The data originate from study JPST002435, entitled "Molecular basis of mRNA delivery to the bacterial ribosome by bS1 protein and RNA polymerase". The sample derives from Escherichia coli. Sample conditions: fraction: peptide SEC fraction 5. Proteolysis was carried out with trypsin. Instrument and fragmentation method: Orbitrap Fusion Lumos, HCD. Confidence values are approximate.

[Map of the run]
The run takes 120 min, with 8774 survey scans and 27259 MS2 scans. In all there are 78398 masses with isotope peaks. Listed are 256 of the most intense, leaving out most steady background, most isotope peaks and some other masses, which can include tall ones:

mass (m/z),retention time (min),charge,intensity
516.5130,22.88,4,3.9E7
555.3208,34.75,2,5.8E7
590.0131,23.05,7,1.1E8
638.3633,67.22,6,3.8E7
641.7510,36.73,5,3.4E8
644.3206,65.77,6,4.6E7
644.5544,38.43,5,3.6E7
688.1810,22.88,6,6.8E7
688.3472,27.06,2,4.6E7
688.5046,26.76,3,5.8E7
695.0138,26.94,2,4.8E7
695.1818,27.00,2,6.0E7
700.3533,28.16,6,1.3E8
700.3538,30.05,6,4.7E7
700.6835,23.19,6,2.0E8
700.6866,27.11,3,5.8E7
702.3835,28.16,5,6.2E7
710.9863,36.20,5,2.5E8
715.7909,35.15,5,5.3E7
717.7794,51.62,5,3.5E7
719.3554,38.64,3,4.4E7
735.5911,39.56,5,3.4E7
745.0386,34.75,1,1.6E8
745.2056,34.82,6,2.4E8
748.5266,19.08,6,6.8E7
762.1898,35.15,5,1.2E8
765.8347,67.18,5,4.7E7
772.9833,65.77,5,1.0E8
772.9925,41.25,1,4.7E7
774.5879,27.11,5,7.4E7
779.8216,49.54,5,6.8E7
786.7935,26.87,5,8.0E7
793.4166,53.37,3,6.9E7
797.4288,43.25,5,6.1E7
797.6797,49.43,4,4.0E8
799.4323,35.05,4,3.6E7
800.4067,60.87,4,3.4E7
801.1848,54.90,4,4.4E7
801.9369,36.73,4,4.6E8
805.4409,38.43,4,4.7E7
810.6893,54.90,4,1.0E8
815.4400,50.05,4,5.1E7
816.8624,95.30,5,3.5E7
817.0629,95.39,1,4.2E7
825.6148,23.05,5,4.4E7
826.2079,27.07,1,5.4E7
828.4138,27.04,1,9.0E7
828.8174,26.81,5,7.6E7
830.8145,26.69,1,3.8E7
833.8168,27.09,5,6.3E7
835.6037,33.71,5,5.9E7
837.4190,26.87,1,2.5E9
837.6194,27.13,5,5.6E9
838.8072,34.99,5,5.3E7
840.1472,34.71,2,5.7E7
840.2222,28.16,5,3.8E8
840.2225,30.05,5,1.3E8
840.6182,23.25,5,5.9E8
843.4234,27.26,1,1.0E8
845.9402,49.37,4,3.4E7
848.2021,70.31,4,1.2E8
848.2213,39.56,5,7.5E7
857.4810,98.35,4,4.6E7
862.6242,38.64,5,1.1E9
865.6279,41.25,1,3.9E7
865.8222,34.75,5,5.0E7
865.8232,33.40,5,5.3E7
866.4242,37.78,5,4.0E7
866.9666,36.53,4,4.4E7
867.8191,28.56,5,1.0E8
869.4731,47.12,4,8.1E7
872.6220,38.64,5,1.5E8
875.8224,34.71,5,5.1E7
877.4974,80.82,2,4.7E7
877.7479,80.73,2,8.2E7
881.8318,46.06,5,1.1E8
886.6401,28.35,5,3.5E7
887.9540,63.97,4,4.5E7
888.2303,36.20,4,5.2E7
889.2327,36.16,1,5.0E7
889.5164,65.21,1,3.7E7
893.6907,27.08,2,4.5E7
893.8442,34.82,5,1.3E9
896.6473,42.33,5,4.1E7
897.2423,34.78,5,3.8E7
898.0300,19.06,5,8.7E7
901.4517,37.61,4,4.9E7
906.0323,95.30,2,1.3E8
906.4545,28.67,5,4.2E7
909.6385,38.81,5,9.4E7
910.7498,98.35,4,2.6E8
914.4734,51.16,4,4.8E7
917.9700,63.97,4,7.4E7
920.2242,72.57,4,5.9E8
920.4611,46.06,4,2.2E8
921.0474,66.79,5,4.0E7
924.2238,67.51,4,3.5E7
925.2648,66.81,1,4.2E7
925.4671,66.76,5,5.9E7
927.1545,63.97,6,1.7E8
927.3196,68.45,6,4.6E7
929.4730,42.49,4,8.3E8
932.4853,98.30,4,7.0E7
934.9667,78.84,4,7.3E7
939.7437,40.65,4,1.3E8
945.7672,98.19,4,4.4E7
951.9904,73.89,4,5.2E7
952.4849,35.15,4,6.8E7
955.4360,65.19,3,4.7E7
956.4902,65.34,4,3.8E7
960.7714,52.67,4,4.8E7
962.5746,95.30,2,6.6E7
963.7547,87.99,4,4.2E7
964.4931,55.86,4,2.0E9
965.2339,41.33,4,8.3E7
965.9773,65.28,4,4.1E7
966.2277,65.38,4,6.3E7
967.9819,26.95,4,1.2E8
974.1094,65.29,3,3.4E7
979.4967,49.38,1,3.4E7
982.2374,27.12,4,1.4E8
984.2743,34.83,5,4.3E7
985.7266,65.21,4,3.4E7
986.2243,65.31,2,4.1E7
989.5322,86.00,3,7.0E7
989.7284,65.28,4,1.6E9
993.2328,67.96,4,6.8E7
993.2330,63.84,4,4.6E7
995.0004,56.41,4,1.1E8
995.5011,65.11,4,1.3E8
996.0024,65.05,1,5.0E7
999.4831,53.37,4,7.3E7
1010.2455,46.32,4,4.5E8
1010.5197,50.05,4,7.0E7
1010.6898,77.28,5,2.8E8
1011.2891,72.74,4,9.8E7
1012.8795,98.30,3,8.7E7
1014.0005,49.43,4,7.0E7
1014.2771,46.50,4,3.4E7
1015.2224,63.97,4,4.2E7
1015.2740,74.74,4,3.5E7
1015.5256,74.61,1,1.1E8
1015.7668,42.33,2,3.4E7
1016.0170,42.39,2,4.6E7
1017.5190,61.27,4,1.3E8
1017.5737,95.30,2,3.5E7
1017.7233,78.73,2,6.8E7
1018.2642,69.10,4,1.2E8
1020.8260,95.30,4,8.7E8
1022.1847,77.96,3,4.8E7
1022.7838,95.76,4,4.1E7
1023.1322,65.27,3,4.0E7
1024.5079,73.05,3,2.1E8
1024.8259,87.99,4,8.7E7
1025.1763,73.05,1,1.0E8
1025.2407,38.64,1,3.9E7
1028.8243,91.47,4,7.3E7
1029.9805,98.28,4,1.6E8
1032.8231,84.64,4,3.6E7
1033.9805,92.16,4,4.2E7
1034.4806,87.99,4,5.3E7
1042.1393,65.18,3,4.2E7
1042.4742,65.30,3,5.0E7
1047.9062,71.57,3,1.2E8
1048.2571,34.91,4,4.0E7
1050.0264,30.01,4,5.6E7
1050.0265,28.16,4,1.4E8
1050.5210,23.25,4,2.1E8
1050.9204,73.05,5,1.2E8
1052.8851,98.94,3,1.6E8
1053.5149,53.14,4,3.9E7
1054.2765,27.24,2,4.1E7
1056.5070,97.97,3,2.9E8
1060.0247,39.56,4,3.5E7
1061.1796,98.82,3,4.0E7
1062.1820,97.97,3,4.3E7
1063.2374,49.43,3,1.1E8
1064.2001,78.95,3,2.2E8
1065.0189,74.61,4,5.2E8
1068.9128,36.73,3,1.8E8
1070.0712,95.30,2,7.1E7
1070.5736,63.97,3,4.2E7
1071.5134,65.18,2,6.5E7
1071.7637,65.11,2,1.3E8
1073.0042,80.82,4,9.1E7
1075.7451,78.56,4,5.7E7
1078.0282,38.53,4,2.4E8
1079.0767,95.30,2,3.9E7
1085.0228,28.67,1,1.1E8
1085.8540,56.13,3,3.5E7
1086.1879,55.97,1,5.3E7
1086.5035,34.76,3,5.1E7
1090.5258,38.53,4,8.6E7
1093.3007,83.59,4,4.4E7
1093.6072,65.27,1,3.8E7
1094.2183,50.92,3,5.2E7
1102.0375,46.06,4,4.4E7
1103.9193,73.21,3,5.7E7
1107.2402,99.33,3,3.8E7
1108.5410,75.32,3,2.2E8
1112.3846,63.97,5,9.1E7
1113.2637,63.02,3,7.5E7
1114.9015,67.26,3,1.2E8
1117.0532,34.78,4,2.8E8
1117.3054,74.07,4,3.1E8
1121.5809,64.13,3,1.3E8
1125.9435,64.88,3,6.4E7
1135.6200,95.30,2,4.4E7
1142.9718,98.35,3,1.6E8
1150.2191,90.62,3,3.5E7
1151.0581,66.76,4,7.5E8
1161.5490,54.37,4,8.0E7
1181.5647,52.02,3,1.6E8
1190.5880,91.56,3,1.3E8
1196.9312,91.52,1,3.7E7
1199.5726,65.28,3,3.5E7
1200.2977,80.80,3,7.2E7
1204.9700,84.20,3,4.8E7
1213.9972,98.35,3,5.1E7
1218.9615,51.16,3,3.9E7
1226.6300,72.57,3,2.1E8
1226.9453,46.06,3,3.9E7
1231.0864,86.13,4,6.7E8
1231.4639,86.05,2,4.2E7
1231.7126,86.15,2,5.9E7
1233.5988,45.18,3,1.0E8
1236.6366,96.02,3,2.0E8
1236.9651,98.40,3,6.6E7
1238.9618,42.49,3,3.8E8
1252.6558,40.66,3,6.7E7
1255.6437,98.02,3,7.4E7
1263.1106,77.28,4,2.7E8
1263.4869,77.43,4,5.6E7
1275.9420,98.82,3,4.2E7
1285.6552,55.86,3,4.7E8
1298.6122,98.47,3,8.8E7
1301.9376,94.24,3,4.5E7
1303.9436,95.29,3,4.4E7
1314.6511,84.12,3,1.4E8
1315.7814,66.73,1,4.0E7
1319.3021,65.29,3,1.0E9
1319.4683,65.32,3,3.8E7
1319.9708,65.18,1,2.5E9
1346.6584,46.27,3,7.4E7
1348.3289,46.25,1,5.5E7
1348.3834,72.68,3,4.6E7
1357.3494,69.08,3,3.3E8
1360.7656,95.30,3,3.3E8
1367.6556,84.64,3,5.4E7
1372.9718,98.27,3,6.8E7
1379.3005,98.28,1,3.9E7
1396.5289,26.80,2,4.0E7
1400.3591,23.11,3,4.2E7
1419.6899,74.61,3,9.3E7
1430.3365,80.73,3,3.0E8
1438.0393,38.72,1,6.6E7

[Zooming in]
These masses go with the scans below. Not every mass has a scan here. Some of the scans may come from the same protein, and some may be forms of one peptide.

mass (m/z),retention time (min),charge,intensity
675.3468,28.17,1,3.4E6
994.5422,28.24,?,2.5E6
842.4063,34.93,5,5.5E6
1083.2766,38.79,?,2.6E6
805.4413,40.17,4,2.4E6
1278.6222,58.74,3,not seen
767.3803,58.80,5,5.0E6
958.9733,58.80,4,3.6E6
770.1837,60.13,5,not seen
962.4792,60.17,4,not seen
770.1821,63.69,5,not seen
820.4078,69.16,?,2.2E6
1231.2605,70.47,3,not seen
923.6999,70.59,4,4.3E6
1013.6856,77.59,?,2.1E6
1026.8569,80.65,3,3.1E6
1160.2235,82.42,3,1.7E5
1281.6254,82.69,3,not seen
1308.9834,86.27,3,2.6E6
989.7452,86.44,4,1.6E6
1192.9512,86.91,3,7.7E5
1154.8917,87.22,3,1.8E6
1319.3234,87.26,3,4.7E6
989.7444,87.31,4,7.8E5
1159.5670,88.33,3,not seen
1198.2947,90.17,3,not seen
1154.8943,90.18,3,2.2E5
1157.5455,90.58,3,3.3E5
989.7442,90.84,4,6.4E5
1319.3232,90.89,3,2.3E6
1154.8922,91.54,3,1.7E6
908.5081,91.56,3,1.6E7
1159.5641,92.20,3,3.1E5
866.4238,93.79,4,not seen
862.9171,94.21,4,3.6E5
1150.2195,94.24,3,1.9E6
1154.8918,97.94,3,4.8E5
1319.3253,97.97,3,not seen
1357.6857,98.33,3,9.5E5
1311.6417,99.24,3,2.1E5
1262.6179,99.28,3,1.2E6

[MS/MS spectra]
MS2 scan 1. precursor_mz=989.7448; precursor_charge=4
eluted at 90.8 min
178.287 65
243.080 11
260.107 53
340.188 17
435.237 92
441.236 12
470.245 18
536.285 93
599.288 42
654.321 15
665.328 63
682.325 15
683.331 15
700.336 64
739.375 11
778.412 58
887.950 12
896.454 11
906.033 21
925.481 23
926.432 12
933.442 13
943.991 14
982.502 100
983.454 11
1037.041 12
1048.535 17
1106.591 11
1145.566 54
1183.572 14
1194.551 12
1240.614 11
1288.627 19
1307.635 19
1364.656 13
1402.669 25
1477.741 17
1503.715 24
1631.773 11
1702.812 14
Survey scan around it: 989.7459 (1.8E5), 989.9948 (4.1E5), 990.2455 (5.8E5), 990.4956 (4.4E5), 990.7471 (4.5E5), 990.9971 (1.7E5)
Call: VC(cam)PIETPEGPNIGLINSLSVYAQTNE(me)YGFLETPYR
Confidence in the match: 0.90
Source protein: DNA-directed RNA polymerase subunit beta (rpoB, P0A8V4)
Marked peaks: 435.237 y3, 536.285 y4, 665.328 y5, 778.412 y6, 925.481 y7, 982.502 y8, 1145.566 y9, 1288.627 y10, 1402.669 y11, 1503.715 y12, 1631.773 y13, 1702.812 y14, 933.442 y15 2+, 1183.572 y20 2+, 260.107 b2, 470.245 b4, 599.288 b5, 700.336 b6, 926.432 b8, 983.454 b9, 1194.551 b11, 1307.635 b12, 1364.656 b13, 1477.741 b14, 682.325 b6-H2O, 340.188 int(PIE), 441.236 int(PIET)

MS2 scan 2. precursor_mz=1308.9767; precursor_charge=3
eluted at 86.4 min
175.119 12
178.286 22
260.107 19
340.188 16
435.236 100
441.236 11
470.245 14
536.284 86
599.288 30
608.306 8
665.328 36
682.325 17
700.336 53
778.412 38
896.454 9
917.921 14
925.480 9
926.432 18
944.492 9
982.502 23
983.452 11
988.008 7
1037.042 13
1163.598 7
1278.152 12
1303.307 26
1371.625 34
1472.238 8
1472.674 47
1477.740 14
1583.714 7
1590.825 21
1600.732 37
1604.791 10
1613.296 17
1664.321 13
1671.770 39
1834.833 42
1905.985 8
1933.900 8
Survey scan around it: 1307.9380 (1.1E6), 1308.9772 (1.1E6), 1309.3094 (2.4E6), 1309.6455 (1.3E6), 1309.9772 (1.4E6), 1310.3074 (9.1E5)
Against scan 1, the neutral mass is about 31.04 Da lighter. Shared peaks include scan 1's b9, b14, y3, y4, y5, y6, y7 and y8. Shifted by that mass, divided by the ion's charge: scan 1's y11 to 1371.625, y12 to 1472.674, y13 to 1600.732, y14 to 1671.770, y15 2+ to 917.921.
Call: VC(cam)PIETPEGPNIGLINSLSVYAQTN(-nh3)EYGFLETPYR
Confidence in the match: 0.70
Competing matches: anything else (confidence 0.30)
Source protein: DNA-directed RNA polymerase subunit beta (rpoB, P0A8V4), if the peptide is right
Marked peaks: 175.119 y1, 435.236 y3, 536.284 y4, 665.328 y5, 778.412 y6, 925.480 y7, 982.502 y8, 1371.625 y11, 1472.674 y12, 1600.732 y13, 1671.770 y14, 1834.833 y15, 917.921 y15 2+, 1933.900 y16, 1613.296 y29 2+, 260.107 b2, 470.245 b4, 599.288 b5, 700.336 b6, 926.432 b8, 983.452 b9, 1477.740 b14, 1590.825 b15, 1583.714 y13-NH3, 1604.791 y29-NH3 2+, 682.325 b6-H2O, 1303.307 prec-NH3 3+, 340.188 int(PIE), 441.236 int(PIET), 608.306 int(PEGPNI)

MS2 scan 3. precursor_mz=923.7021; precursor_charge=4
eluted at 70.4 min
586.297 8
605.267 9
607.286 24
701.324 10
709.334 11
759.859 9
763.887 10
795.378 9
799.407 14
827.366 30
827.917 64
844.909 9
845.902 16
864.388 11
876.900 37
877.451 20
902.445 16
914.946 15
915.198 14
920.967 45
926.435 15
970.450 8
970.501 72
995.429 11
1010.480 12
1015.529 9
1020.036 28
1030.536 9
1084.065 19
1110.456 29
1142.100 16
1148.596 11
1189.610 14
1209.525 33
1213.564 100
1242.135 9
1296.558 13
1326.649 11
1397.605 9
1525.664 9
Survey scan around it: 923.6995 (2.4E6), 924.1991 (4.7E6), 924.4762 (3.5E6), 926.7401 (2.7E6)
Call: SRDQVDYMDVSTQQVVSVGASLIPFLEHDDANR
Confidence in the match: 0.99
Source protein: DNA-directed RNA polymerase subunit beta (rpoB, P0A8V4)
Marked peaks: 1213.564 y10, 607.286 y10 2+, 1326.649 y11, 763.887 y13 2+, 799.407 y14 2+, 827.917 y15 2+, 877.451 y16 2+, 920.967 y17 2+, 970.501 y18 2+, 1020.036 y19 2+, 1084.065 y20 2+, 1242.135 y23 2+, 586.297 b5, 701.324 b6, 864.388 b7, 995.429 b8, 1110.456 b9, 1209.525 b10, 605.267 b10 2+, 1296.558 b11, 1397.605 b12, 1525.664 b13, 827.366 b14 2+, 876.900 b15 2+, 926.435 b16 2+, 1189.610 y22-H2O 2+, 1010.480 b18-H2O 2+

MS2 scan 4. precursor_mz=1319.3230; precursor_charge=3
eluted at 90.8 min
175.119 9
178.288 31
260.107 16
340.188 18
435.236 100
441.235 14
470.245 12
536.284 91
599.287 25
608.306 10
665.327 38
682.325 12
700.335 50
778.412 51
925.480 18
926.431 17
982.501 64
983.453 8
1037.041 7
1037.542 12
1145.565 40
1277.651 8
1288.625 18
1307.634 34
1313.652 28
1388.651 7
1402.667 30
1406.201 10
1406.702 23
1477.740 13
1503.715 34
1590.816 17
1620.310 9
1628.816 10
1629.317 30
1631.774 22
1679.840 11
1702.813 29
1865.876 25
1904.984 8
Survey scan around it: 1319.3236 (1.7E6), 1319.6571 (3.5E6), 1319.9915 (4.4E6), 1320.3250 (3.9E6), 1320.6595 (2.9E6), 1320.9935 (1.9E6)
The same neutral mass as scan 1, in a different charge state and at about the same time. Recurring here: that scan's y7, y8, y9, y10, y11, y12, y13 and y14.
Call: VC(cam)PIETPEGPNIGLINSLSVYAQTNE(me)YGFLETPYR
Confidence in the match: 0.90
Source protein: DNA-directed RNA polymerase subunit beta (rpoB, P0A8V4)
Marked peaks: 175.119 y1, 435.236 y3, 536.284 y4, 665.327 y5, 778.412 y6, 925.480 y7, 982.501 y8, 1145.565 y9, 1288.625 y10, 1402.667 y11, 1503.715 y12, 1631.774 y13, 1702.813 y14, 1865.876 y15, 1628.816 y29 2+, 260.107 b2, 470.245 b4, 599.287 b5, 700.335 b6, 926.431 b8, 983.453 b9, 1307.634 b12, 1477.740 b14, 1590.816 b15, 1904.984 b18, 1620.310 y29-NH3 2+, 682.325 b6-H2O, 1313.652 prec-NH3 3+, 340.188 int(PIE), 441.235 int(PIET), 608.306 int(PEGPNI), 1629.317 y29 2+ 13C

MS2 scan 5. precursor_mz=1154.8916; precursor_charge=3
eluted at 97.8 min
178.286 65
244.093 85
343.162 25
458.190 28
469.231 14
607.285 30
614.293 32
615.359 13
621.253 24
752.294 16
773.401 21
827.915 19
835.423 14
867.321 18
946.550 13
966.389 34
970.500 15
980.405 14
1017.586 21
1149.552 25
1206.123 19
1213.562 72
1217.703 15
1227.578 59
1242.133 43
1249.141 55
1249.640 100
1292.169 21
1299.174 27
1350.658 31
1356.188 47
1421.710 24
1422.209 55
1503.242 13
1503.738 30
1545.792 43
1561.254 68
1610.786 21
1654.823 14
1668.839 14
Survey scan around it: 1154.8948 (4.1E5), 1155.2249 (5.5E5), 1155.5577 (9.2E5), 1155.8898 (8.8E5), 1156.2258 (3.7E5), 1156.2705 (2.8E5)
Call: not identified

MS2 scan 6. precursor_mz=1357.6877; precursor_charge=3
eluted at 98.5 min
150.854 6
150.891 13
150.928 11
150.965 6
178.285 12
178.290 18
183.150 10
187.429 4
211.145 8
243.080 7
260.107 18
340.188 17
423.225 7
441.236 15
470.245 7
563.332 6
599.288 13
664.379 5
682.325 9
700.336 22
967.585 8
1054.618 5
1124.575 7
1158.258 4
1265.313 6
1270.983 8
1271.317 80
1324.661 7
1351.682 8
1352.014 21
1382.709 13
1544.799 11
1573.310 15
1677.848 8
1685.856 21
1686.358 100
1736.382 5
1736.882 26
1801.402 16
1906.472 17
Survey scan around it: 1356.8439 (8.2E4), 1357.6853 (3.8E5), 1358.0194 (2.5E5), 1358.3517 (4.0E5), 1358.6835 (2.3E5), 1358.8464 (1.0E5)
Call: VC(cam)PIETPEGPNIGLIN(deam)SLSVYAQTNEYGFLETPYRK
Confidence in the match: 0.30
Competing matches: VC(cam)PIETPEGPNIGLINSLSVYAQTN(deam)EYGFLETPYRK (confidence 0.30); VC(cam)PIETPEGPNIGLINSLSVYAQ(deam)TNEYGFLETPYRK (confidence 0.10); anything else (confidence 0.30)
Source protein: DNA-directed RNA polymerase subunit beta (rpoB, P0A8V4), if the peptide is right
Marked peaks, assuming the first: 563.332 y4, 664.379 y5, 1382.709 y24 2+, 1544.799 y27 2+, 1573.310 y28 2+, 1686.358 y30 2+, 1736.882 y31 2+, 1801.402 y32 2+, 1906.472 y34 2+, 1271.317 y34 3+, 1324.661 y35 3+, 260.107 b2, 470.245 b4, 599.288 b5, 700.336 b6, 1677.848 y30-NH3 2+, 682.325 b6-H2O, 1351.682 prec-H2O 3+, 1352.014 prec-NH3 3+, 183.150 int(PI-CO), 211.145 int(PI), 340.188 int(PIE), 441.236 int(PIET)

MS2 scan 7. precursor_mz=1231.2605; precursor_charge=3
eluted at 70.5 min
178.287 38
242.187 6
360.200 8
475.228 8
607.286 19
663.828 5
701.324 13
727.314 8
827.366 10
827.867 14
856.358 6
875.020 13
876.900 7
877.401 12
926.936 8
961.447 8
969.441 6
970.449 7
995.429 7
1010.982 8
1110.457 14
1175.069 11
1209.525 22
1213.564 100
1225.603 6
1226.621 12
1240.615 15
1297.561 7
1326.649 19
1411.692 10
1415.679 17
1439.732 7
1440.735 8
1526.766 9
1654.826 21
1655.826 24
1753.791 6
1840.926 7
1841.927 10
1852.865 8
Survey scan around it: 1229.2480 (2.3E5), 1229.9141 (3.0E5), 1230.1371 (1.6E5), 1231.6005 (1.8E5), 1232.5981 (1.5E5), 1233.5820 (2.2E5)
The same neutral mass as scan 3, at another charge and at about the same time. Shared peaks include scan 3's b8, b9, b10, b14 2+, b15 2+, y10, y10 2+ and y11.
Call: SRDQVDYMDVSTQQVVSVGASLIPFLEHDDANR
Confidence in the match: 0.99
Source protein: DNA-directed RNA polymerase subunit beta (rpoB, P0A8V4)
Marked peaks: 360.200 y3, 475.228 y4, 727.314 y6, 856.358 y7, 969.441 y8, 1213.564 y10, 607.286 y10 2+, 1326.649 y11, 663.828 y11 2+, 1439.732 y12, 1526.766 y13, 1654.826 y15, 1840.926 y17, 701.324 b6, 995.429 b8, 1110.457 b9, 1209.525 b10, 827.366 b14 2+, 876.900 b15 2+, 1175.069 b22-NH3 2+, 827.867 b14 2+ 13C, 877.401 b15 2+ 13C, 1440.735 y12 13C, 1655.826 y15 13C, 1841.927 y17 13C

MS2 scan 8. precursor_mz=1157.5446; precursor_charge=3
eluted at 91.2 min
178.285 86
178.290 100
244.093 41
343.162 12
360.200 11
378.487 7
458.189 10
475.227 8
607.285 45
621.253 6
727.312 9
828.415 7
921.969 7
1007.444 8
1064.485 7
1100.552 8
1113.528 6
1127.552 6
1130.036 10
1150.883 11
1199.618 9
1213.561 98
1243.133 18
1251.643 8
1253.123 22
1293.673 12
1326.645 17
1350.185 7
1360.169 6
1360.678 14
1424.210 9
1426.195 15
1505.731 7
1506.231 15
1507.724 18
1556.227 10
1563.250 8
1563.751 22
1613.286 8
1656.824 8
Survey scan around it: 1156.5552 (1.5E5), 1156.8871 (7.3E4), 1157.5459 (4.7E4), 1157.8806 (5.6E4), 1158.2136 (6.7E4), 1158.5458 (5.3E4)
Call: DQVDYMDVSTQQVVSVGASLIPFLEHDDANR plus a sodium ion in place of a proton (+21.982 Da), site not determined
Confidence in the match: 0.40
Competing matches: anything else (confidence 0.60)
Source protein: DNA-directed RNA polymerase subunit beta (rpoB, P0A8V4), if the peptide is right
Marked peaks: 360.200 y3, 475.227 y4, 727.312 y6, 1213.561 y10, 607.285 y10 2+, 1326.645 y11, 1360.169 y25 2+, 244.093 b2, 343.162 b3, 458.189 b4, 621.253 b5, 1556.227 b28 2+, 1360.678 y25 2+ 13C

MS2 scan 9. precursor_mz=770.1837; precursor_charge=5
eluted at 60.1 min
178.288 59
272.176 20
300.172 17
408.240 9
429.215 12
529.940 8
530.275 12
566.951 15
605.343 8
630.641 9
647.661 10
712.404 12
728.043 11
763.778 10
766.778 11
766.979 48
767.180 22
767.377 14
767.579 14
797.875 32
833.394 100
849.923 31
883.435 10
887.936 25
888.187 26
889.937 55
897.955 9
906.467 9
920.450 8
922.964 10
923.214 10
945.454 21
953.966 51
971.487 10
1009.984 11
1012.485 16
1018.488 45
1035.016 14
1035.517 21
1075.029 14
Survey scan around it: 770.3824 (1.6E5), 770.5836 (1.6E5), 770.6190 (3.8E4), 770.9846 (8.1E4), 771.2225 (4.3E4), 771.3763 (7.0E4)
Call: WLELGLTDE(me)EKQNQLEQLAEQYDELKHEFEK
Confidence in the match: 0.15
Competing matches: WLELGLTDEE(me)KQNQLEQLAEQYDELKHEFEK (confidence 0.15); WLELGLTD(me)EEKQNQLEQLAEQYDELKHEFEK (confidence 0.05); anything else (confidence 0.65)
Source protein: DNA-directed RNA polymerase subunit beta (rpoB, P0A8V4), if the peptide is right
Marked peaks, assuming the first: 530.275 y8 2+, 797.875 y12 2+, 833.394 y13 2+, 889.937 y14 2+, 953.966 y15 2+, 1018.488 y16 2+, 1075.029 y17 2+, 300.172 b2, 429.215 b3, 712.404 b6, 849.923 b14 2+, 906.467 b15 2+, 1035.016 b17 2+, 945.454 y15-NH3 2+, 897.955 b15-NH3 2+, 272.176 a2, 766.778 prec-NH3 5+, 1035.517 b17 2+ 13C

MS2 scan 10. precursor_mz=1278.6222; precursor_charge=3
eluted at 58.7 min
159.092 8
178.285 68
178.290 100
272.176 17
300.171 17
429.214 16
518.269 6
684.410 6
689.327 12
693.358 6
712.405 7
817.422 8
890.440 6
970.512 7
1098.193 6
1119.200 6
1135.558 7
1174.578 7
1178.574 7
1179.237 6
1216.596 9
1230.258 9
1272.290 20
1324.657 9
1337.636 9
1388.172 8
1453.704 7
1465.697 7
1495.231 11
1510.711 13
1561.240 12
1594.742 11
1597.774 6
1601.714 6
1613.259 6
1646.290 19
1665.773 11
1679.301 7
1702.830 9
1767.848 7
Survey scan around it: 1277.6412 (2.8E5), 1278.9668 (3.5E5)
Call: WLELGLTDEEKQNQLEQLAEQYDELKHEFEK selected as M+1
Confidence in the match: 0.85
Competing matches: anything else (confidence 0.15)
Source protein: DNA-directed RNA polymerase subunit beta (rpoB, P0A8V4)
Marked peaks: 689.327 y5, 817.422 y6, 1174.578 y9, 1337.636 y10, 1465.697 y11, 1594.742 y12, 1665.773 y13, 1510.711 y24 2+, 1561.240 y25 2+, 1646.290 y27 2+, 1702.830 y28 2+, 1135.558 y28 3+, 1178.574 y29 3+, 300.171 b2, 429.214 b3, 712.405 b6, 272.176 a2, 684.410 a6, 1272.290 prec-H2O 3+, 159.092 Imm-W

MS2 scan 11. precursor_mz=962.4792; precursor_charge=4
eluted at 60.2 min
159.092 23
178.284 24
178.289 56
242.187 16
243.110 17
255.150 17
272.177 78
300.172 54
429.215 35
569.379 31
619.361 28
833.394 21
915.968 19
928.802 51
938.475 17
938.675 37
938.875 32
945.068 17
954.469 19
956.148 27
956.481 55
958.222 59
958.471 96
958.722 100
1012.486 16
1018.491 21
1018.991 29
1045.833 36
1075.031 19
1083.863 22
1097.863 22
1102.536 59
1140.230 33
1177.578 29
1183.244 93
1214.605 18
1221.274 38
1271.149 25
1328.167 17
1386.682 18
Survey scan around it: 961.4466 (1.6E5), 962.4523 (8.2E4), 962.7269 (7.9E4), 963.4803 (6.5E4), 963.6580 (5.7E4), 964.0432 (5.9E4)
Call: WLELGLTDE(me)EKQNQLEQLAEQYDELKHEFEK
Confidence in the match: 0.15
Competing matches: WLELGLTDEE(me)KQNQLEQLAEQYDELKHEFEK (confidence 0.15); WLELGLTD(me)EEKQNQLEQLAEQYDELKHEFEK (confidence 0.05); anything else (confidence 0.65)
Source protein: DNA-directed RNA polymerase subunit beta (rpoB, P0A8V4), if the peptide is right
Marked peaks, assuming the first: 833.394 y13 2+, 1018.491 y16 2+, 1075.031 y17 2+, 1045.833 y25 3+, 1102.536 y27 3+, 1140.230 y28 3+, 1183.244 y29 3+, 300.172 b2, 429.215 b3, 272.177 a2, 958.222 prec-NH3 4+, 159.092 Imm-W, 958.471 prec-NH3 4+ 13C, 958.722 prec-NH3 4+ 13C2, 1018.991 y16 2+ 13C

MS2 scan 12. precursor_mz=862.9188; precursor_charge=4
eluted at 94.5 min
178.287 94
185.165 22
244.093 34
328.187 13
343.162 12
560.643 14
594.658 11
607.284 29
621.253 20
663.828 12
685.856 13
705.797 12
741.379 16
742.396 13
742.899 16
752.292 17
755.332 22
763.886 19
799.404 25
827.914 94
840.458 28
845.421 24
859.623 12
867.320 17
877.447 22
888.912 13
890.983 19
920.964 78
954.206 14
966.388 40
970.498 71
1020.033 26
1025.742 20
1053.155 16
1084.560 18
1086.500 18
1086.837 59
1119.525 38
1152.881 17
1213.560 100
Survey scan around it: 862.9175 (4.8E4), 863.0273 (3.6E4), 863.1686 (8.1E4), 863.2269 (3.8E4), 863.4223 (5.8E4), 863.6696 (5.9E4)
Compared with scan 7, the neutral mass is about 243.11 Da lighter. Shared peaks include scan 7's y10, y10 2+ and y11 2+.
Call: DQVDYMDVSTQQVVSVGASLIPFLEHDDANR
Confidence in the match: 0.99
Source protein: DNA-directed RNA polymerase subunit beta (rpoB, P0A8V4)
Marked peaks: 1213.560 y10, 607.284 y10 2+, 663.828 y11 2+, 763.886 y13 2+, 799.404 y14 2+, 827.914 y15 2+, 877.447 y16 2+, 920.964 y17 2+, 970.498 y18 2+, 1020.033 y19 2+, 244.093 b2, 343.162 b3, 621.253 b5, 752.292 b6, 867.320 b7, 966.388 b8

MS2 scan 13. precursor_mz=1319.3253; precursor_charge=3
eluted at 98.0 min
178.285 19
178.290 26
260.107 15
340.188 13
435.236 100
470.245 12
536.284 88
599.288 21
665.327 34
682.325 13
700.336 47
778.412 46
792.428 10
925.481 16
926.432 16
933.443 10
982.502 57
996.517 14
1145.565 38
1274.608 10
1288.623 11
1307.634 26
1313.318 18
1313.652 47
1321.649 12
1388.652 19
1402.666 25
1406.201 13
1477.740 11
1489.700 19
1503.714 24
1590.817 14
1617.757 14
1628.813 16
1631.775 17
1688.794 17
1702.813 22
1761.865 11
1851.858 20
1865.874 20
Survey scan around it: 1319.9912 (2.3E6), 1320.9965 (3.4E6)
Same neutral mass as scan 1, in a different charge state, but 7 min later. Shared peaks include that scan's y8, y9, y10, y11, y12, y13, y14 and y15 2+.
Call: VC(cam)PIETPEGPNIGLINSLSVYAQTNE(me)YGFLETPYR
Confidence in the match: 0.80
Competing matches: anything else (confidence 0.20)
Source protein: DNA-directed RNA polymerase subunit beta (rpoB, P0A8V4), if the peptide is right
Marked peaks: 435.236 y3, 536.284 y4, 665.327 y5, 778.412 y6, 925.481 y7, 982.502 y8, 1145.565 y9, 1288.623 y10, 1402.666 y11, 1503.714 y12, 1631.775 y13, 1702.813 y14, 1865.874 y15, 933.443 y15 2+, 1628.813 y29 2+, 260.107 b2, 470.245 b4, 599.288 b5, 700.336 b6, 926.432 b8, 1307.634 b12, 1477.740 b14, 1590.817 b15, 682.325 b6-H2O, 1313.318 prec-H2O 3+, 1313.652 prec-NH3 3+, 340.188 int(PIE)

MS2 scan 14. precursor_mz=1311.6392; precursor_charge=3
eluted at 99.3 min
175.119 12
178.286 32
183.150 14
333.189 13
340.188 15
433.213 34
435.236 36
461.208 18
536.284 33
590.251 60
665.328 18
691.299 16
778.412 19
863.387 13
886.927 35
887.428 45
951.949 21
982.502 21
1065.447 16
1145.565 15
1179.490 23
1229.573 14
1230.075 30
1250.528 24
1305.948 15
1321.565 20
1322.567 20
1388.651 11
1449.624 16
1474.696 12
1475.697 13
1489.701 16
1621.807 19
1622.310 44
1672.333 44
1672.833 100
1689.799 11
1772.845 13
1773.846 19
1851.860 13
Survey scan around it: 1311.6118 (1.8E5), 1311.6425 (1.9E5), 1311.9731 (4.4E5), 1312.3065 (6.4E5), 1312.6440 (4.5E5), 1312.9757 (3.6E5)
Call: VC(triox)PIETPEGPNIGLINSLSVYAQTNEYGFLETPYR
Confidence in the match: 0.35
Competing matches: anything else (confidence 0.65)
Source protein: DNA-directed RNA polymerase subunit beta (rpoB, P0A8V4), if the peptide is right
Marked peaks: 175.119 y1, 435.236 y3, 536.284 y4, 665.328 y5, 778.412 y6, 982.502 y8, 1145.565 y9, 1388.651 y11, 1489.701 y12, 1851.860 y15, 1621.807 y29 2+, 1672.333 y30 2+, 461.208 b4, 590.251 b5, 691.299 b6, 433.213 a4, 340.188 int(PIE), 1622.310 y29 2+ 13C, 1672.833 y30 2+ 13C

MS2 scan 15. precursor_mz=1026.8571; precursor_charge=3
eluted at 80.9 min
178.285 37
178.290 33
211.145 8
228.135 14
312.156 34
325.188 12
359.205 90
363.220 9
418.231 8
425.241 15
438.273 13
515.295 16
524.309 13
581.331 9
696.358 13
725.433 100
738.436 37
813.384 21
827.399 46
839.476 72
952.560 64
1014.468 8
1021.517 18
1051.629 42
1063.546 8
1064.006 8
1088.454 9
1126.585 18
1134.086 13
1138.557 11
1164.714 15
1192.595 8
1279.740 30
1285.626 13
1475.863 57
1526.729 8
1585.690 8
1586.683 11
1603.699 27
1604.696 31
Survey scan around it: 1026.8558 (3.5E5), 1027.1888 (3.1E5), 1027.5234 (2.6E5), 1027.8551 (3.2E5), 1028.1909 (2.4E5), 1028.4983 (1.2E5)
Call: INPIE(me)DMPYDENGTPVDIVLNPLGVPSR
Confidence in the match: 0.85
Competing matches: anything else (confidence 0.15)
Source protein: DNA-directed RNA polymerase subunit beta (rpoB, P0A8V4)
Marked peaks: 359.205 y3, 515.295 y5, 725.433 y7, 363.220 y7 2+, 839.476 y8, 952.560 y9, 1051.629 y10, 1164.714 y11, 1279.740 y12, 1475.863 y14, 738.436 y14 2+, 1126.585 y21 2+, 228.135 b2, 325.188 b3, 438.273 b4, 581.331 b5, 696.358 b6, 827.399 b7, 1603.699 b14, 1585.690 b14-H2O, 1586.683 b14-NH3, 211.145 int(PI), 312.156 int(PVD), 425.241 int(PVDI), 524.309 int(PVDIV), 1604.696 b14 13C

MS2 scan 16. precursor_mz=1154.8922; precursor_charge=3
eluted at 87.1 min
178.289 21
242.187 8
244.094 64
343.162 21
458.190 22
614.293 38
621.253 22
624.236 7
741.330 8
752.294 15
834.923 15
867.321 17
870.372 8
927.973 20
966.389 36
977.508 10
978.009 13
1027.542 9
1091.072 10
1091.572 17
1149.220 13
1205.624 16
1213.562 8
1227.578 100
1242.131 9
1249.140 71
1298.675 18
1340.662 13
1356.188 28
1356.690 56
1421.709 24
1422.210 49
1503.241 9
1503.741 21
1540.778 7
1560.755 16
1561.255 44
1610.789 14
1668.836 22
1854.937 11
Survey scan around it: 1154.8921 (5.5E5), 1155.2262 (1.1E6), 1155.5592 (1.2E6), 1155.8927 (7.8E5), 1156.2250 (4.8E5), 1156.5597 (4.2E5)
Call: DQVDYMDVSTQQVVSVGASLIPFLEHD(me)DANR
Confidence in the match: 0.40
Competing matches: DQVDYMDVSTQQVVSVGASLIPFLEHDD(me)ANR (confidence 0.40); DQVDYMDVSTQQVVSVGASLIPFLEHDDANR(me) (confidence 0.05); anything else (confidence 0.15)
Source protein: DNA-directed RNA polymerase subunit beta (rpoB, P0A8V4)
Marked peaks, assuming the first: 741.330 y6, 870.372 y7, 1227.578 y10, 614.293 y10 2+, 1340.662 y11, 1540.778 y13, 1668.836 y15, 834.923 y15 2+, 1854.937 y17, 927.973 y17 2+, 977.508 y18 2+, 1091.072 y20 2+, 1205.624 y22 2+, 1249.140 y23 2+, 1298.675 y24 2+, 1356.188 y25 2+, 1421.709 y26 2+, 1503.241 y27 2+, 1560.755 y28 2+, 244.094 b2, 343.162 b3, 458.190 b4, 621.253 b5, 752.294 b6, 867.321 b7, 966.389 b8, 1149.220 prec-NH3 3+, 978.009 y18 2+ 13C, 1091.572 y20 2+ 13C, 1356.690 y25 2+ 13C, 1422.210 y26 2+ 13C, 1503.741 y27 2+ 13C, 1561.255 y28 2+ 13C

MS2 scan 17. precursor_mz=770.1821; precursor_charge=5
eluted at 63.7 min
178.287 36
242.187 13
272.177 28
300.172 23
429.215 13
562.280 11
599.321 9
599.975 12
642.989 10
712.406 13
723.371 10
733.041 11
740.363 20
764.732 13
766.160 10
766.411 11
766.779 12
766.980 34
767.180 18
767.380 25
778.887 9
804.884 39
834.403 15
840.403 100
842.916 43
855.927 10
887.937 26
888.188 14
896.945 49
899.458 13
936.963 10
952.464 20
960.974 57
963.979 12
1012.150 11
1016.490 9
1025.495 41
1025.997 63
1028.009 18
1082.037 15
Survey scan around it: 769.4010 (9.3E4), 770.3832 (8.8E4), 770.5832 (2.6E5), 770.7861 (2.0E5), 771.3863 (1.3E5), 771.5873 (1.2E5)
Call: WLELGLTDEEKQNQLEQLAEQYDELKHE(me)FEK
Confidence in the match: 0.10
Competing matches: WLELGLTDEEKQNQLEQLAEQYDE(me)LKHEFEK (confidence 0.10); WLELGLTDEEKQNQLEQLAEQYDELKHEFE(me)K (confidence 0.10); anything else (confidence 0.70)
Source protein: DNA-directed RNA polymerase subunit beta (rpoB, P0A8V4), if the peptide is right
Marked peaks, assuming the first: 740.363 y11 2+, 804.884 y12 2+, 840.403 y13 2+, 896.945 y14 2+, 960.974 y15 2+, 1025.495 y16 2+, 1082.037 y17 2+, 1012.150 y24 3+, 300.172 b2, 429.215 b3, 599.321 b5, 712.406 b6, 778.887 b13 2+, 842.916 b14 2+, 899.458 b15 2+, 963.979 b16 2+, 1028.009 b17 2+, 887.937 y14-H2O 2+, 952.464 y15-NH3 2+, 1016.490 y16-H2O 2+, 834.403 b14-NH3 2+, 272.177 a2, 766.779 prec-NH3 5+, 242.187 int(LK), 766.980 prec-NH3 5+ 13C, 767.180 prec-NH3 5+ 13C2, 767.380 prec-NH3 5+ 13C3, 1025.997 y16 2+ 13C

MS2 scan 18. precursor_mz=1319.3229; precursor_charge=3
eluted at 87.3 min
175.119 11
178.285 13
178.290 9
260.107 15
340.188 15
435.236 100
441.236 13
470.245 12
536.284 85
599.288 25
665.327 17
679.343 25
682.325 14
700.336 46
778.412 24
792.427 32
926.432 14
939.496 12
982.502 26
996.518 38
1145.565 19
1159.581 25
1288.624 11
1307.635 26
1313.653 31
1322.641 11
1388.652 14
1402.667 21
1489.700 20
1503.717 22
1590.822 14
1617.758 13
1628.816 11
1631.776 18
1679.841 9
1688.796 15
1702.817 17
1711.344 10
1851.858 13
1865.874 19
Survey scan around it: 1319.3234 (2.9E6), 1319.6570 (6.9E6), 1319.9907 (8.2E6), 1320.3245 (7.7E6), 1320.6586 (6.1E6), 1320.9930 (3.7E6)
The same precursor as scan 4, but 4 min earlier. A modification may sit on another residue here, which would move the fragments between the two sites. The peaks in common include that scan's y4, y10, y11, y12, y13, y14, y15 and y29 2+.
Call: VC(cam)PIETPEGPNIGLINSLSVYAQTNEYGFLE(me)TPYR
Confidence in the match: 0.85
Competing matches: anything else (confidence 0.15)
Source protein: DNA-directed RNA polymerase subunit beta (rpoB, P0A8V4)
Marked peaks: 175.119 y1, 435.236 y3, 536.284 y4, 679.343 y5, 792.427 y6, 939.496 y7, 996.518 y8, 1159.581 y9, 1288.624 y10, 1402.667 y11, 1503.717 y12, 1631.776 y13, 1702.817 y14, 1865.874 y15, 1628.816 y29 2+, 260.107 b2, 470.245 b4, 599.288 b5, 700.336 b6, 926.432 b8, 1307.635 b12, 1590.822 b15, 682.325 b6-H2O, 1313.653 prec-NH3 3+, 340.188 int(PIE), 441.236 int(PIET)

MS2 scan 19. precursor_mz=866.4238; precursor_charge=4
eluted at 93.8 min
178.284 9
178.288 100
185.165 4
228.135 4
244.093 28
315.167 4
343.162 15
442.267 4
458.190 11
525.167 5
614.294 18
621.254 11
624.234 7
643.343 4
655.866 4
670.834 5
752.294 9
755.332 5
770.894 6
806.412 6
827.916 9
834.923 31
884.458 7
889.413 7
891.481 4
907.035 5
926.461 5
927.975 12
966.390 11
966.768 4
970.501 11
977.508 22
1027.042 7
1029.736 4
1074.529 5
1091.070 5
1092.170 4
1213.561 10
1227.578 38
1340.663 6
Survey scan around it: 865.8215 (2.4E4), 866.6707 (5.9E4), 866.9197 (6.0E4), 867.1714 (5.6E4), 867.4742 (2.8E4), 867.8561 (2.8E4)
Call: DQVDYMDVSTQQVVSVGASLIPFLE(me)HDDANR
Confidence in the match: 0.45
Competing matches: DQVDYMDVSTQQVVSVGASLIPFLEHD(me)DANR (confidence 0.20); DQVDYMDVSTQQVVSVGASLIPFLEHDD(me)ANR (confidence 0.20); anything else (confidence 0.15)
Source protein: DNA-directed RNA polymerase subunit beta (rpoB, P0A8V4)
Marked peaks, assuming the first: 1227.578 y10, 614.294 y10 2+, 1340.663 y11, 670.834 y11 2+, 770.894 y13 2+, 806.412 y14 2+, 834.923 y15 2+, 884.458 y16 2+, 927.975 y17 2+, 977.508 y18 2+, 1027.042 y19 2+, 1091.070 y20 2+, 244.093 b2, 343.162 b3, 458.190 b4, 621.254 b5, 752.294 b6, 966.390 b8, 315.167 a3, 228.135 int(QV), 525.167 int(DYMD)

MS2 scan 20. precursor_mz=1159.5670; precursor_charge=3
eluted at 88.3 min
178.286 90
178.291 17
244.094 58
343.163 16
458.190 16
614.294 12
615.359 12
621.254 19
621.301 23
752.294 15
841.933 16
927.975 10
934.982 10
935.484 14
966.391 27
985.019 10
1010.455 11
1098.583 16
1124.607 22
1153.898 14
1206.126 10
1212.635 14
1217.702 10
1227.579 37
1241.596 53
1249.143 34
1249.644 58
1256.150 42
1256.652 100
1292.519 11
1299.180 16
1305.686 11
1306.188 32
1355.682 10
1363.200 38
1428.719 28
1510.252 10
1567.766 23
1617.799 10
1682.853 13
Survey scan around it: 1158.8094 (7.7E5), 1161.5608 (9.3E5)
Call: no peptide assigned

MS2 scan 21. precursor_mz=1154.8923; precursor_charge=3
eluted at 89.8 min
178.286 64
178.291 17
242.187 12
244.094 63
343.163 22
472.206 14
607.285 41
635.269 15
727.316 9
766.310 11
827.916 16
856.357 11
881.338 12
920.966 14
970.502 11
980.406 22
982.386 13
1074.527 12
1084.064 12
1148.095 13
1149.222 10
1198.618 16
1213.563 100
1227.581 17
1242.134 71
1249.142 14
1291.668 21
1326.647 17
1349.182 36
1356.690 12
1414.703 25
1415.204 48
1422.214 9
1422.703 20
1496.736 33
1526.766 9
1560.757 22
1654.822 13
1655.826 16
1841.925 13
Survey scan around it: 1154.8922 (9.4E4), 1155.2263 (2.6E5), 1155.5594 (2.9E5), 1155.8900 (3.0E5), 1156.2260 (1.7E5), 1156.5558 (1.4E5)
Call: not identified

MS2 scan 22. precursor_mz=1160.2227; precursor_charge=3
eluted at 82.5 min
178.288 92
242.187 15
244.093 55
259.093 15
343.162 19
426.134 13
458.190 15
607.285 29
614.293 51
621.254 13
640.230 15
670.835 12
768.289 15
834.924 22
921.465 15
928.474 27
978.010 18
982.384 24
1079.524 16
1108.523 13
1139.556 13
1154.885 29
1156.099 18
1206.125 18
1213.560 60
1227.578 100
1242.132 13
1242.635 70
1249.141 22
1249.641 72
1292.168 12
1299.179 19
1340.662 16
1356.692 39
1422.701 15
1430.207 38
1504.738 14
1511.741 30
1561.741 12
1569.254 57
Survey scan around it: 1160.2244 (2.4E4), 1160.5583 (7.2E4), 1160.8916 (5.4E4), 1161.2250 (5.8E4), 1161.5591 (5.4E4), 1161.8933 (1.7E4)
Call: no confident match

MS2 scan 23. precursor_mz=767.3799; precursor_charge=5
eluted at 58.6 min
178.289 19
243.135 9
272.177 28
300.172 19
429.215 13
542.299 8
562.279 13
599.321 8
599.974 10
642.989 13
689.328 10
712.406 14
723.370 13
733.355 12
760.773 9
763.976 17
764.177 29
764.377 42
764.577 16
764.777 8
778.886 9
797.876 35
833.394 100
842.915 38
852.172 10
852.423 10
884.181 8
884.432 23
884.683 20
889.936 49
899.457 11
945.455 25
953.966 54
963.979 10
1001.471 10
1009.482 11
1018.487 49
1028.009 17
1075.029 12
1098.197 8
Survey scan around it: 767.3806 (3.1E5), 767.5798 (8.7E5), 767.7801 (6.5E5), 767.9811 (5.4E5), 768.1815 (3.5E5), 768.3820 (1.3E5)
Call: WLELGLTDEEKQNQLEQLAEQYDELKHEFEK
Confidence in the match: 0.90
Source protein: DNA-directed RNA polymerase subunit beta (rpoB, P0A8V4)
Marked peaks: 689.328 y5, 733.355 y11 2+, 797.876 y12 2+, 833.394 y13 2+, 889.936 y14 2+, 953.966 y15 2+, 1018.487 y16 2+, 1075.029 y17 2+, 300.172 b2, 429.215 b3, 542.299 b4, 599.321 b5, 712.406 b6, 778.886 b13 2+, 842.915 b14 2+, 899.457 b15 2+, 963.979 b16 2+, 1028.009 b17 2+, 945.455 y15-NH3 2+, 1009.482 y16-H2O 2+, 272.177 a2, 763.976 prec-NH3 5+, 243.135 int(LE), 764.177 prec-NH3 5+ 13C, 764.377 prec-NH3 5+ 13C2, 764.577 prec-NH3 5+ 13C3

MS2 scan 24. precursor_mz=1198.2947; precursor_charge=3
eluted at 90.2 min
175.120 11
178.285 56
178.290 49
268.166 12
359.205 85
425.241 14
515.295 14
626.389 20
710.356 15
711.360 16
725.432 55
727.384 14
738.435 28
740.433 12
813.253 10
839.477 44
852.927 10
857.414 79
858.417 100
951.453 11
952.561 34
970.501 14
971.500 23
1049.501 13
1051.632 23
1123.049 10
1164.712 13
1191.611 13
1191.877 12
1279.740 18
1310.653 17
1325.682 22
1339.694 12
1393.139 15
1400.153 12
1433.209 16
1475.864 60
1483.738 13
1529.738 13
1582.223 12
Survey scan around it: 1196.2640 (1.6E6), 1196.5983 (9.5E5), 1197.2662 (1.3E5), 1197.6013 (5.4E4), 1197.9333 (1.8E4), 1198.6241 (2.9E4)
Call: no confident match

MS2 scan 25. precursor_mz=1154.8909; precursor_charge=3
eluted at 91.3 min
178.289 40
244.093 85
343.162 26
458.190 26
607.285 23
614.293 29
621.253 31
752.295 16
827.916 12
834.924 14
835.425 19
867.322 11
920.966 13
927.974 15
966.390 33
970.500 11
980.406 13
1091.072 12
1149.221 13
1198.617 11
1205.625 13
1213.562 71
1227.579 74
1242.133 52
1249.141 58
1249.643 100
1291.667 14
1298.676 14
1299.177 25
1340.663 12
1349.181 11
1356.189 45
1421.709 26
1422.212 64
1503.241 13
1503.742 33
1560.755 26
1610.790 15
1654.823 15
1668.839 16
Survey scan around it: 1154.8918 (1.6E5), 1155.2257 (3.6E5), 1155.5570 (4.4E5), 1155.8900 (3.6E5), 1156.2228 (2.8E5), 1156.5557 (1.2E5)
Call: none found

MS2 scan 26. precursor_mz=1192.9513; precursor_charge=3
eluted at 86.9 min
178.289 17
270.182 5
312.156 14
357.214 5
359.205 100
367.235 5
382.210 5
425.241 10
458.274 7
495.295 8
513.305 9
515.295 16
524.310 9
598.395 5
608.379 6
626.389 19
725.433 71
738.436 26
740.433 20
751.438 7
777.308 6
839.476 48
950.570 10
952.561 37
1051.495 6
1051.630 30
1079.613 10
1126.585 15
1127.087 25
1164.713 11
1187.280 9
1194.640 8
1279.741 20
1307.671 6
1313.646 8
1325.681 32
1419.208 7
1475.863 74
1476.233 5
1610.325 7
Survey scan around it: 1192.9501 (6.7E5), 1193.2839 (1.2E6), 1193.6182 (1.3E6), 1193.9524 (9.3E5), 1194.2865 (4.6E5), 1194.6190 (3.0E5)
Against scan 15, this peptide measures about 498.28 Da heavier. The peaks in common include scan 15's y8, y9, y10, y11, y12, y14, y14 2+ and y21 2+. Moved by the same mass: that scan's b5 to 1079.613 (b10 here), b6 to 1194.640 (b11 here), b7 to 1325.681 (b12 here).
Call: GVISK(fo)INPIEDMPYDENGTPVDIVLNPLGVPSR
Confidence in the match: 0.90
Source protein: DNA-directed RNA polymerase subunit beta (rpoB, P0A8V4)
Marked peaks: 359.205 y3, 458.274 y4, 515.295 y5, 725.433 y7, 839.476 y8, 952.561 y9, 1051.630 y10, 1164.713 y11, 1279.741 y12, 1475.863 y14, 738.436 y14 2+, 1126.585 y21 2+, 1419.208 y26 2+, 1476.233 y27 2+, 270.182 b3, 357.214 b4, 513.305 b5, 626.389 b6, 740.433 b7, 950.570 b9, 1079.613 b10, 1194.640 b11, 1325.681 b12, 1051.495 b19 2+, 495.295 b5-H2O, 608.379 b6-H2O, 1307.671 b12-H2O, 598.395 a6, 1187.280 prec-NH3 3+, 312.156 int(PVD), 367.235 int(PLGV), 382.210 int(NPLG), 425.241 int(PVDI), 524.310 int(PVDIV), 1127.087 y21 2+ 13C

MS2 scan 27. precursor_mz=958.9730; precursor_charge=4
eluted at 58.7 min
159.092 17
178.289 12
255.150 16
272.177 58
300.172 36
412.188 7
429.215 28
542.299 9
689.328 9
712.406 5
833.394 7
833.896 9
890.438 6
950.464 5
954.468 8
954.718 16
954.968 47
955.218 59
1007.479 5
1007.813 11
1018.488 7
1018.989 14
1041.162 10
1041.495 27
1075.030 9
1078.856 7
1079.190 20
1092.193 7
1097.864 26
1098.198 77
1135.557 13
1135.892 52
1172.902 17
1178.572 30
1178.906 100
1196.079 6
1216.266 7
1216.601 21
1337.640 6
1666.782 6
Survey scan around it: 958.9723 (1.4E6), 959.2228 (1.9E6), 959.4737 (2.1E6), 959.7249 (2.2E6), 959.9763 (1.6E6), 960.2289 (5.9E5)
The same neutral mass as scan 23, at another charge and at about the same time. Shared peaks include that scan's b2, b3, b4, b6, y5, y13 2+, y16 2+ and y17 2+.
Call: WLELGLTDEEKQNQLEQLAEQYDELKHEFEK
Confidence in the match: 0.90
Source protein: DNA-directed RNA polymerase subunit beta (rpoB, P0A8V4)
Marked peaks: 689.328 y5, 1337.640 y10, 833.394 y13 2+, 1018.488 y16 2+, 1075.030 y17 2+, 1196.079 y19 2+, 1007.479 y24 3+, 1041.162 y25 3+, 1078.856 y26 3+, 1097.864 y27 3+, 1135.557 y28 3+, 1178.572 y29 3+, 1216.266 y30 3+, 300.172 b2, 429.215 b3, 542.299 b4, 712.406 b6, 954.968 b16-H2O 2+, 272.177 a2, 954.468 prec-H2O 4+, 954.718 prec-NH3 4+, 159.092 Imm-W, 833.896 y13 2+ 13C, 1007.813 y24 3+ 13C, 1018.989 y16 2+ 13C, 1041.495 y25 3+ 13C, 1079.190 y26 3+ 13C, 1098.198 y27 3+ 13C, 1135.892 y28 3+ 13C, 1178.906 y29 3+ 13C, 1216.601 y30 3+ 13C

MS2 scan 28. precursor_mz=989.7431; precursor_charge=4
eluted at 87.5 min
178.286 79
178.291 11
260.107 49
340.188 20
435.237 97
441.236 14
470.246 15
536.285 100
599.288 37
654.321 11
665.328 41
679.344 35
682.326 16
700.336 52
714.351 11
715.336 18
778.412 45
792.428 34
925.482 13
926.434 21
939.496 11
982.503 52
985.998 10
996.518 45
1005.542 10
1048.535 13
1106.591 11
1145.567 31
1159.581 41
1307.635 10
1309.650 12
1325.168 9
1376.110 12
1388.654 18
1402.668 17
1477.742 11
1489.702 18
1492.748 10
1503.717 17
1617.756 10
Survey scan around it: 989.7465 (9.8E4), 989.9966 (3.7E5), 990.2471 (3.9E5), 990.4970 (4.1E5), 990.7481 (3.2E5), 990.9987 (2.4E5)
Call: VC(cam)PIETPEGPNIGLINSLSVYAQTNE(me)YGFLETPYR
Confidence in the match: 0.20
Competing matches: VC(cam)PIETPEGPNIGLINSLSVYAQTNEYGFLE(me)TPYR (confidence 0.05); anything else (confidence 0.75)
Source protein: DNA-directed RNA polymerase subunit beta (rpoB, P0A8V4), if the peptide is right
Marked peaks, assuming the first: 435.237 y3, 536.285 y4, 665.328 y5, 778.412 y6, 925.482 y7, 982.503 y8, 1145.567 y9, 1402.668 y11, 1503.717 y12, 1325.168 y23 2+, 260.107 b2, 470.246 b4, 599.288 b5, 700.336 b6, 926.434 b8, 1307.635 b12, 1477.742 b14, 682.326 b6-H2O, 340.188 int(PIE), 441.236 int(PIET)

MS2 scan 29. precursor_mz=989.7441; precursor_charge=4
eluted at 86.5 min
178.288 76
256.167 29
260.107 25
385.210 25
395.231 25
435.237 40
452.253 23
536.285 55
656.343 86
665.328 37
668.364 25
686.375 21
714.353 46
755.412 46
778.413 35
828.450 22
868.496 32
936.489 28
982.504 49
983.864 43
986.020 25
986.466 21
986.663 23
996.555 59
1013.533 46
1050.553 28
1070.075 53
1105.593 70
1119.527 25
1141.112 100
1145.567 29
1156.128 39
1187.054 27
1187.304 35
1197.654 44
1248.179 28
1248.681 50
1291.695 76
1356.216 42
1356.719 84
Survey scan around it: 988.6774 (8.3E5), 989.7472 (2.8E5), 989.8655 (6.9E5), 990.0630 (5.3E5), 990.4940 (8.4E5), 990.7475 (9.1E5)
Call: VC(cam)PIE(me)TPEGPNIGLINSLSVYAQTNEYGFLETPYR
Confidence in the match: 0.30
Competing matches: anything else (confidence 0.70)
Source protein: DNA-directed RNA polymerase subunit beta (rpoB, P0A8V4), if the peptide is right
Marked peaks: 435.237 y3, 536.285 y4, 665.328 y5, 778.413 y6, 982.504 y8, 1145.567 y9, 260.107 b2, 714.353 b6

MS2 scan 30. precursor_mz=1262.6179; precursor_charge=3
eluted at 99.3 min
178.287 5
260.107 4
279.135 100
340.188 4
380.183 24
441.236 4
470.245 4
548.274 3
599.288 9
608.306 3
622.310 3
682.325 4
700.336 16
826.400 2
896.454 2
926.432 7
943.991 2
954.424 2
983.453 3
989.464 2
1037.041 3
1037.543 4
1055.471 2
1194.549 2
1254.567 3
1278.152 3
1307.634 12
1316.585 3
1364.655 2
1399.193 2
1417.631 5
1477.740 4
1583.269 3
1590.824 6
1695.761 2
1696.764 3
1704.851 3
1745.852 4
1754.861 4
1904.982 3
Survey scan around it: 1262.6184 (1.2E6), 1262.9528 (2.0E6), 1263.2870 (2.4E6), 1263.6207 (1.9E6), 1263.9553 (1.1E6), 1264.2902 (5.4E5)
Compared with scan 18, the neutral mass is about 170.11 Da lighter. Shared peaks include that scan's b2, b4, b5, b6, b8, b12 and b15. Shifted by that mass: that scan's y6 to 622.310 (y5 here), y8 to 826.400 (y7 here), y9 to 989.464 (y8 here), y15 to 1695.761 (y14 here).
Call: VC(cam)PIETPEGPNIGLINSLSVYAQTNEYGFLETPY
Confidence in the match: 0.99
Source protein: DNA-directed RNA polymerase subunit beta (rpoB, P0A8V4)
Marked peaks: 279.135 y2, 380.183 y3, 622.310 y5, 826.400 y7, 989.464 y8, 1695.761 y14, 260.107 b2, 470.245 b4, 599.288 b5, 700.336 b6, 926.432 b8, 983.453 b9, 1194.549 b11, 1307.634 b12, 1364.655 b13, 1477.740 b14, 1590.824 b15, 1904.982 b18, 682.325 b6-H2O, 340.188 int(PIE), 441.236 int(PIET), 608.306 int(PEGPNI), 1696.764 y14 13C

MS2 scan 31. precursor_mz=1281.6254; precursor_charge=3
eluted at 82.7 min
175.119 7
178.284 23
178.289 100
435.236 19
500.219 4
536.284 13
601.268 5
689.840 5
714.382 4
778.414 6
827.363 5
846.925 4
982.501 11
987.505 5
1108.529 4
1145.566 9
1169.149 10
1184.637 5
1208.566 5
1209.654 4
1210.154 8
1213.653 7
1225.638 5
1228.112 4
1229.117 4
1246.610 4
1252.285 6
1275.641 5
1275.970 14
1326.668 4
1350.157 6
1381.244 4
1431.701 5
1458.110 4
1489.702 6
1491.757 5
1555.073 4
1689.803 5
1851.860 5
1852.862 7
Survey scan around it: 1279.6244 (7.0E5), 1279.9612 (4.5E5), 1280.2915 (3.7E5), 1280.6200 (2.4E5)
Relative to scan 18, this peptide measures about 113.09 Da lighter. Shared peaks include scan 18's y1, y3 and y4.
Call: C(cam)PIETPEGPNIGLINSLSVYAQTNEYGFLETPYR
Confidence in the match: 0.90
Source protein: DNA-directed RNA polymerase subunit beta (rpoB, P0A8V4)
Marked peaks: 175.119 y1, 435.236 y3, 536.284 y4, 778.414 y6, 982.501 y8, 1145.566 y9, 1489.702 y12, 1851.860 y15, 500.219 b4, 601.268 b5, 827.363 b7, 1208.566 b11, 1491.757 b14, 1852.862 y15 13C

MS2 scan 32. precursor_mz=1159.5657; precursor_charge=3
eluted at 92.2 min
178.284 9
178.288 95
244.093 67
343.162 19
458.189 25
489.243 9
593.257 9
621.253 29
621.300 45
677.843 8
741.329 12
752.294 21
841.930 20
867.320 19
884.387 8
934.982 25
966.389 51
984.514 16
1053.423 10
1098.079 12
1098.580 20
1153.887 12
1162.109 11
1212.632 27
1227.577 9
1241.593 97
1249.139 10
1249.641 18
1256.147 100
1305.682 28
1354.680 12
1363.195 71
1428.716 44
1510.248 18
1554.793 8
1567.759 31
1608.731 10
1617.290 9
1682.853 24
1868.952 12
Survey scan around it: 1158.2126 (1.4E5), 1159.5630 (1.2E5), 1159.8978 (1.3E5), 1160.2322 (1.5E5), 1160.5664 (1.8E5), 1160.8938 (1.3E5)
Compared with scan 12, this peptide measures about 28.03 Da heavier. Recurring here: that scan's b2, b3, b5, b6, b7 and b8. Shifted by that mass, divided by the ion's charge: scan 12's y10 to 1241.593, y10 2+ to 621.300, y11 2+ to 677.843, y15 2+ to 841.930, y17 2+ to 934.982.
Call: DQVDYMDVSTQQVVSVGASLIPFLE(me)HDD(me)ANR
Confidence in the match: 0.75
Competing matches: DQVDYMDVSTQQVVSVGASLIPFLE(me)HDDANR(me) (confidence 0.10); anything else (confidence 0.15)
Source protein: DNA-directed RNA polymerase subunit beta (rpoB, P0A8V4)
Marked peaks, assuming the first: 489.243 y4, 741.329 y6, 884.387 y7, 1241.593 y10, 621.300 y10 2+, 1354.680 y11, 677.843 y11 2+, 1554.793 y13, 1682.853 y15, 841.930 y15 2+, 1868.952 y17, 934.982 y17 2+, 984.514 y18 2+, 1098.079 y20 2+, 1162.109 y21 2+, 1212.632 y22 2+, 1256.147 y23 2+, 1305.682 y24 2+, 1363.195 y25 2+, 1428.716 y26 2+, 1510.248 y27 2+, 1567.759 y28 2+, 1617.290 y29 2+, 244.093 b2, 343.162 b3, 458.189 b4, 621.253 b5, 752.294 b6, 867.320 b7, 966.389 b8, 1053.423 b9, 1608.731 b14, 593.257 a5, 1153.887 prec-NH3 3+, 1098.580 y20 2+ 13C

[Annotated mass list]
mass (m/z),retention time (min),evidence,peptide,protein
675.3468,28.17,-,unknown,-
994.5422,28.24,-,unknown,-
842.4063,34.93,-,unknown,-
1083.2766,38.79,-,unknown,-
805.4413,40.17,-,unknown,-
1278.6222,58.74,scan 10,WLELGLTDEEKQNQLEQLAEQYDELKHEFEK selected as M+1,rpoB
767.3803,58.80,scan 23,WLELGLTDEEKQNQLEQLAEQYDELKHEFEK,rpoB
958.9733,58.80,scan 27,WLELGLTDEEKQNQLEQLAEQYDELKHEFEK,rpoB
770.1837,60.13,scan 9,WLELGLTDE(me)EKQNQLEQLAEQYDELKHEFEK (only a guess),"rpoB, if the peptide is right"
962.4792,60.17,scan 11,WLELGLTDE(me)EKQNQLEQLAEQYDELKHEFEK (only a guess),"rpoB, if the peptide is right"
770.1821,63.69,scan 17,WLELGLTDEEKQNQLEQLAEQYDELKHE(me)FEK (only a guess),"rpoB, if the peptide is right"
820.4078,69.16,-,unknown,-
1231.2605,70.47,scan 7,SRDQVDYMDVSTQQVVSVGASLIPFLEHDDANR,rpoB
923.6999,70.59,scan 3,SRDQVDYMDVSTQQVVSVGASLIPFLEHDDANR,rpoB
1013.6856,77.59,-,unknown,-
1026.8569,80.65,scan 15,INPIE(me)DMPYDENGTPVDIVLNPLGVPSR,rpoB
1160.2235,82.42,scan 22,unknown,-
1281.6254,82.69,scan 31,C(cam)PIETPEGPNIGLINSLSVYAQTNEYGFLETPYR,rpoB
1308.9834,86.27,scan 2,VC(cam)PIETPEGPNIGLINSLSVYAQTN(-nh3)EYGFLETPYR (uncertain),"rpoB, if the peptide is right"
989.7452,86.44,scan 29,VC(cam)PIE(me)TPEGPNIGLINSLSVYAQTNEYGFLETPYR (only a guess),"rpoB, if the peptide is right"
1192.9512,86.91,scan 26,GVISK(fo)INPIEDMPYDENGTPVDIVLNPLGVPSR,rpoB
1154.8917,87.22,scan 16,DQVDYMDVSTQQVVSVGASLIPFLEHD(me)DANR (site uncertain),rpoB
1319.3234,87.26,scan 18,VC(cam)PIETPEGPNIGLINSLSVYAQTNEYGFLE(me)TPYR,rpoB
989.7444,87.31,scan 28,VC(cam)PIETPEGPNIGLINSLSVYAQTNE(me)YGFLETPYR (only a guess),"rpoB, if the peptide is right"
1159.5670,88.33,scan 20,unknown,-
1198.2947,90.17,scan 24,unknown,-
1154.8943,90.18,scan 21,unknown,-
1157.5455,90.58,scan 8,"DQVDYMDVSTQQVVSVGASLIPFLEHDDANR, carrying a sodium ion in place of a proton (+21.982 Da) at an undetermined site (only a guess)","rpoB, if the peptide is right"
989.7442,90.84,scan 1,VC(cam)PIETPEGPNIGLINSLSVYAQTNE(me)YGFLETPYR,rpoB
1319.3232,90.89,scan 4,VC(cam)PIETPEGPNIGLINSLSVYAQTNE(me)YGFLETPYR,rpoB
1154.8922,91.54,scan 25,unknown,-
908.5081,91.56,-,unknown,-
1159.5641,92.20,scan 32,DQVDYMDVSTQQVVSVGASLIPFLE(me)HDD(me)ANR (site uncertain),rpoB
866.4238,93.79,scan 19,DQVDYMDVSTQQVVSVGASLIPFLE(me)HDDANR (site uncertain),rpoB
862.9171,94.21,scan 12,DQVDYMDVSTQQVVSVGASLIPFLEHDDANR,rpoB
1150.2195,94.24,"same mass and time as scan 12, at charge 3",DQVDYMDVSTQQVVSVGASLIPFLEHDDANR,rpoB
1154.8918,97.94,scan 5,unknown,-
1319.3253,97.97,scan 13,VC(cam)PIETPEGPNIGLINSLSVYAQTNE(me)YGFLETPYR (uncertain),"rpoB, if the peptide is right"
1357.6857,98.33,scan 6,VC(cam)PIETPEGPNIGLIN(deam)SLSVYAQTNEYGFLETPYRK (only a guess),"rpoB, if the peptide is right"
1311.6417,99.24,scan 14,VC(triox)PIETPEGPNIGLINSLSVYAQTNEYGFLETPYR (only a guess),"rpoB, if the peptide is right"
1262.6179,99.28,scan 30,VC(cam)PIETPEGPNIGLINSLSVYAQTNEYGFLETPY,rpoB

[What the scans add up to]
- Scans 1, 3, 4, 7, 10, 12, 15, 16, 18, 19, 23, 26, 27, 30, 31 and 32: 8 peptides of DNA-directed RNA polymerase subunit beta (rpoB, P0A8V4). These scans cover residues 558-592, 646-678, 997-1027 and 1074-1106 of its 1342 residues. Scans 2, 6, 8, 9, 11, 13, 14, 17, 28 and 29 may belong here too.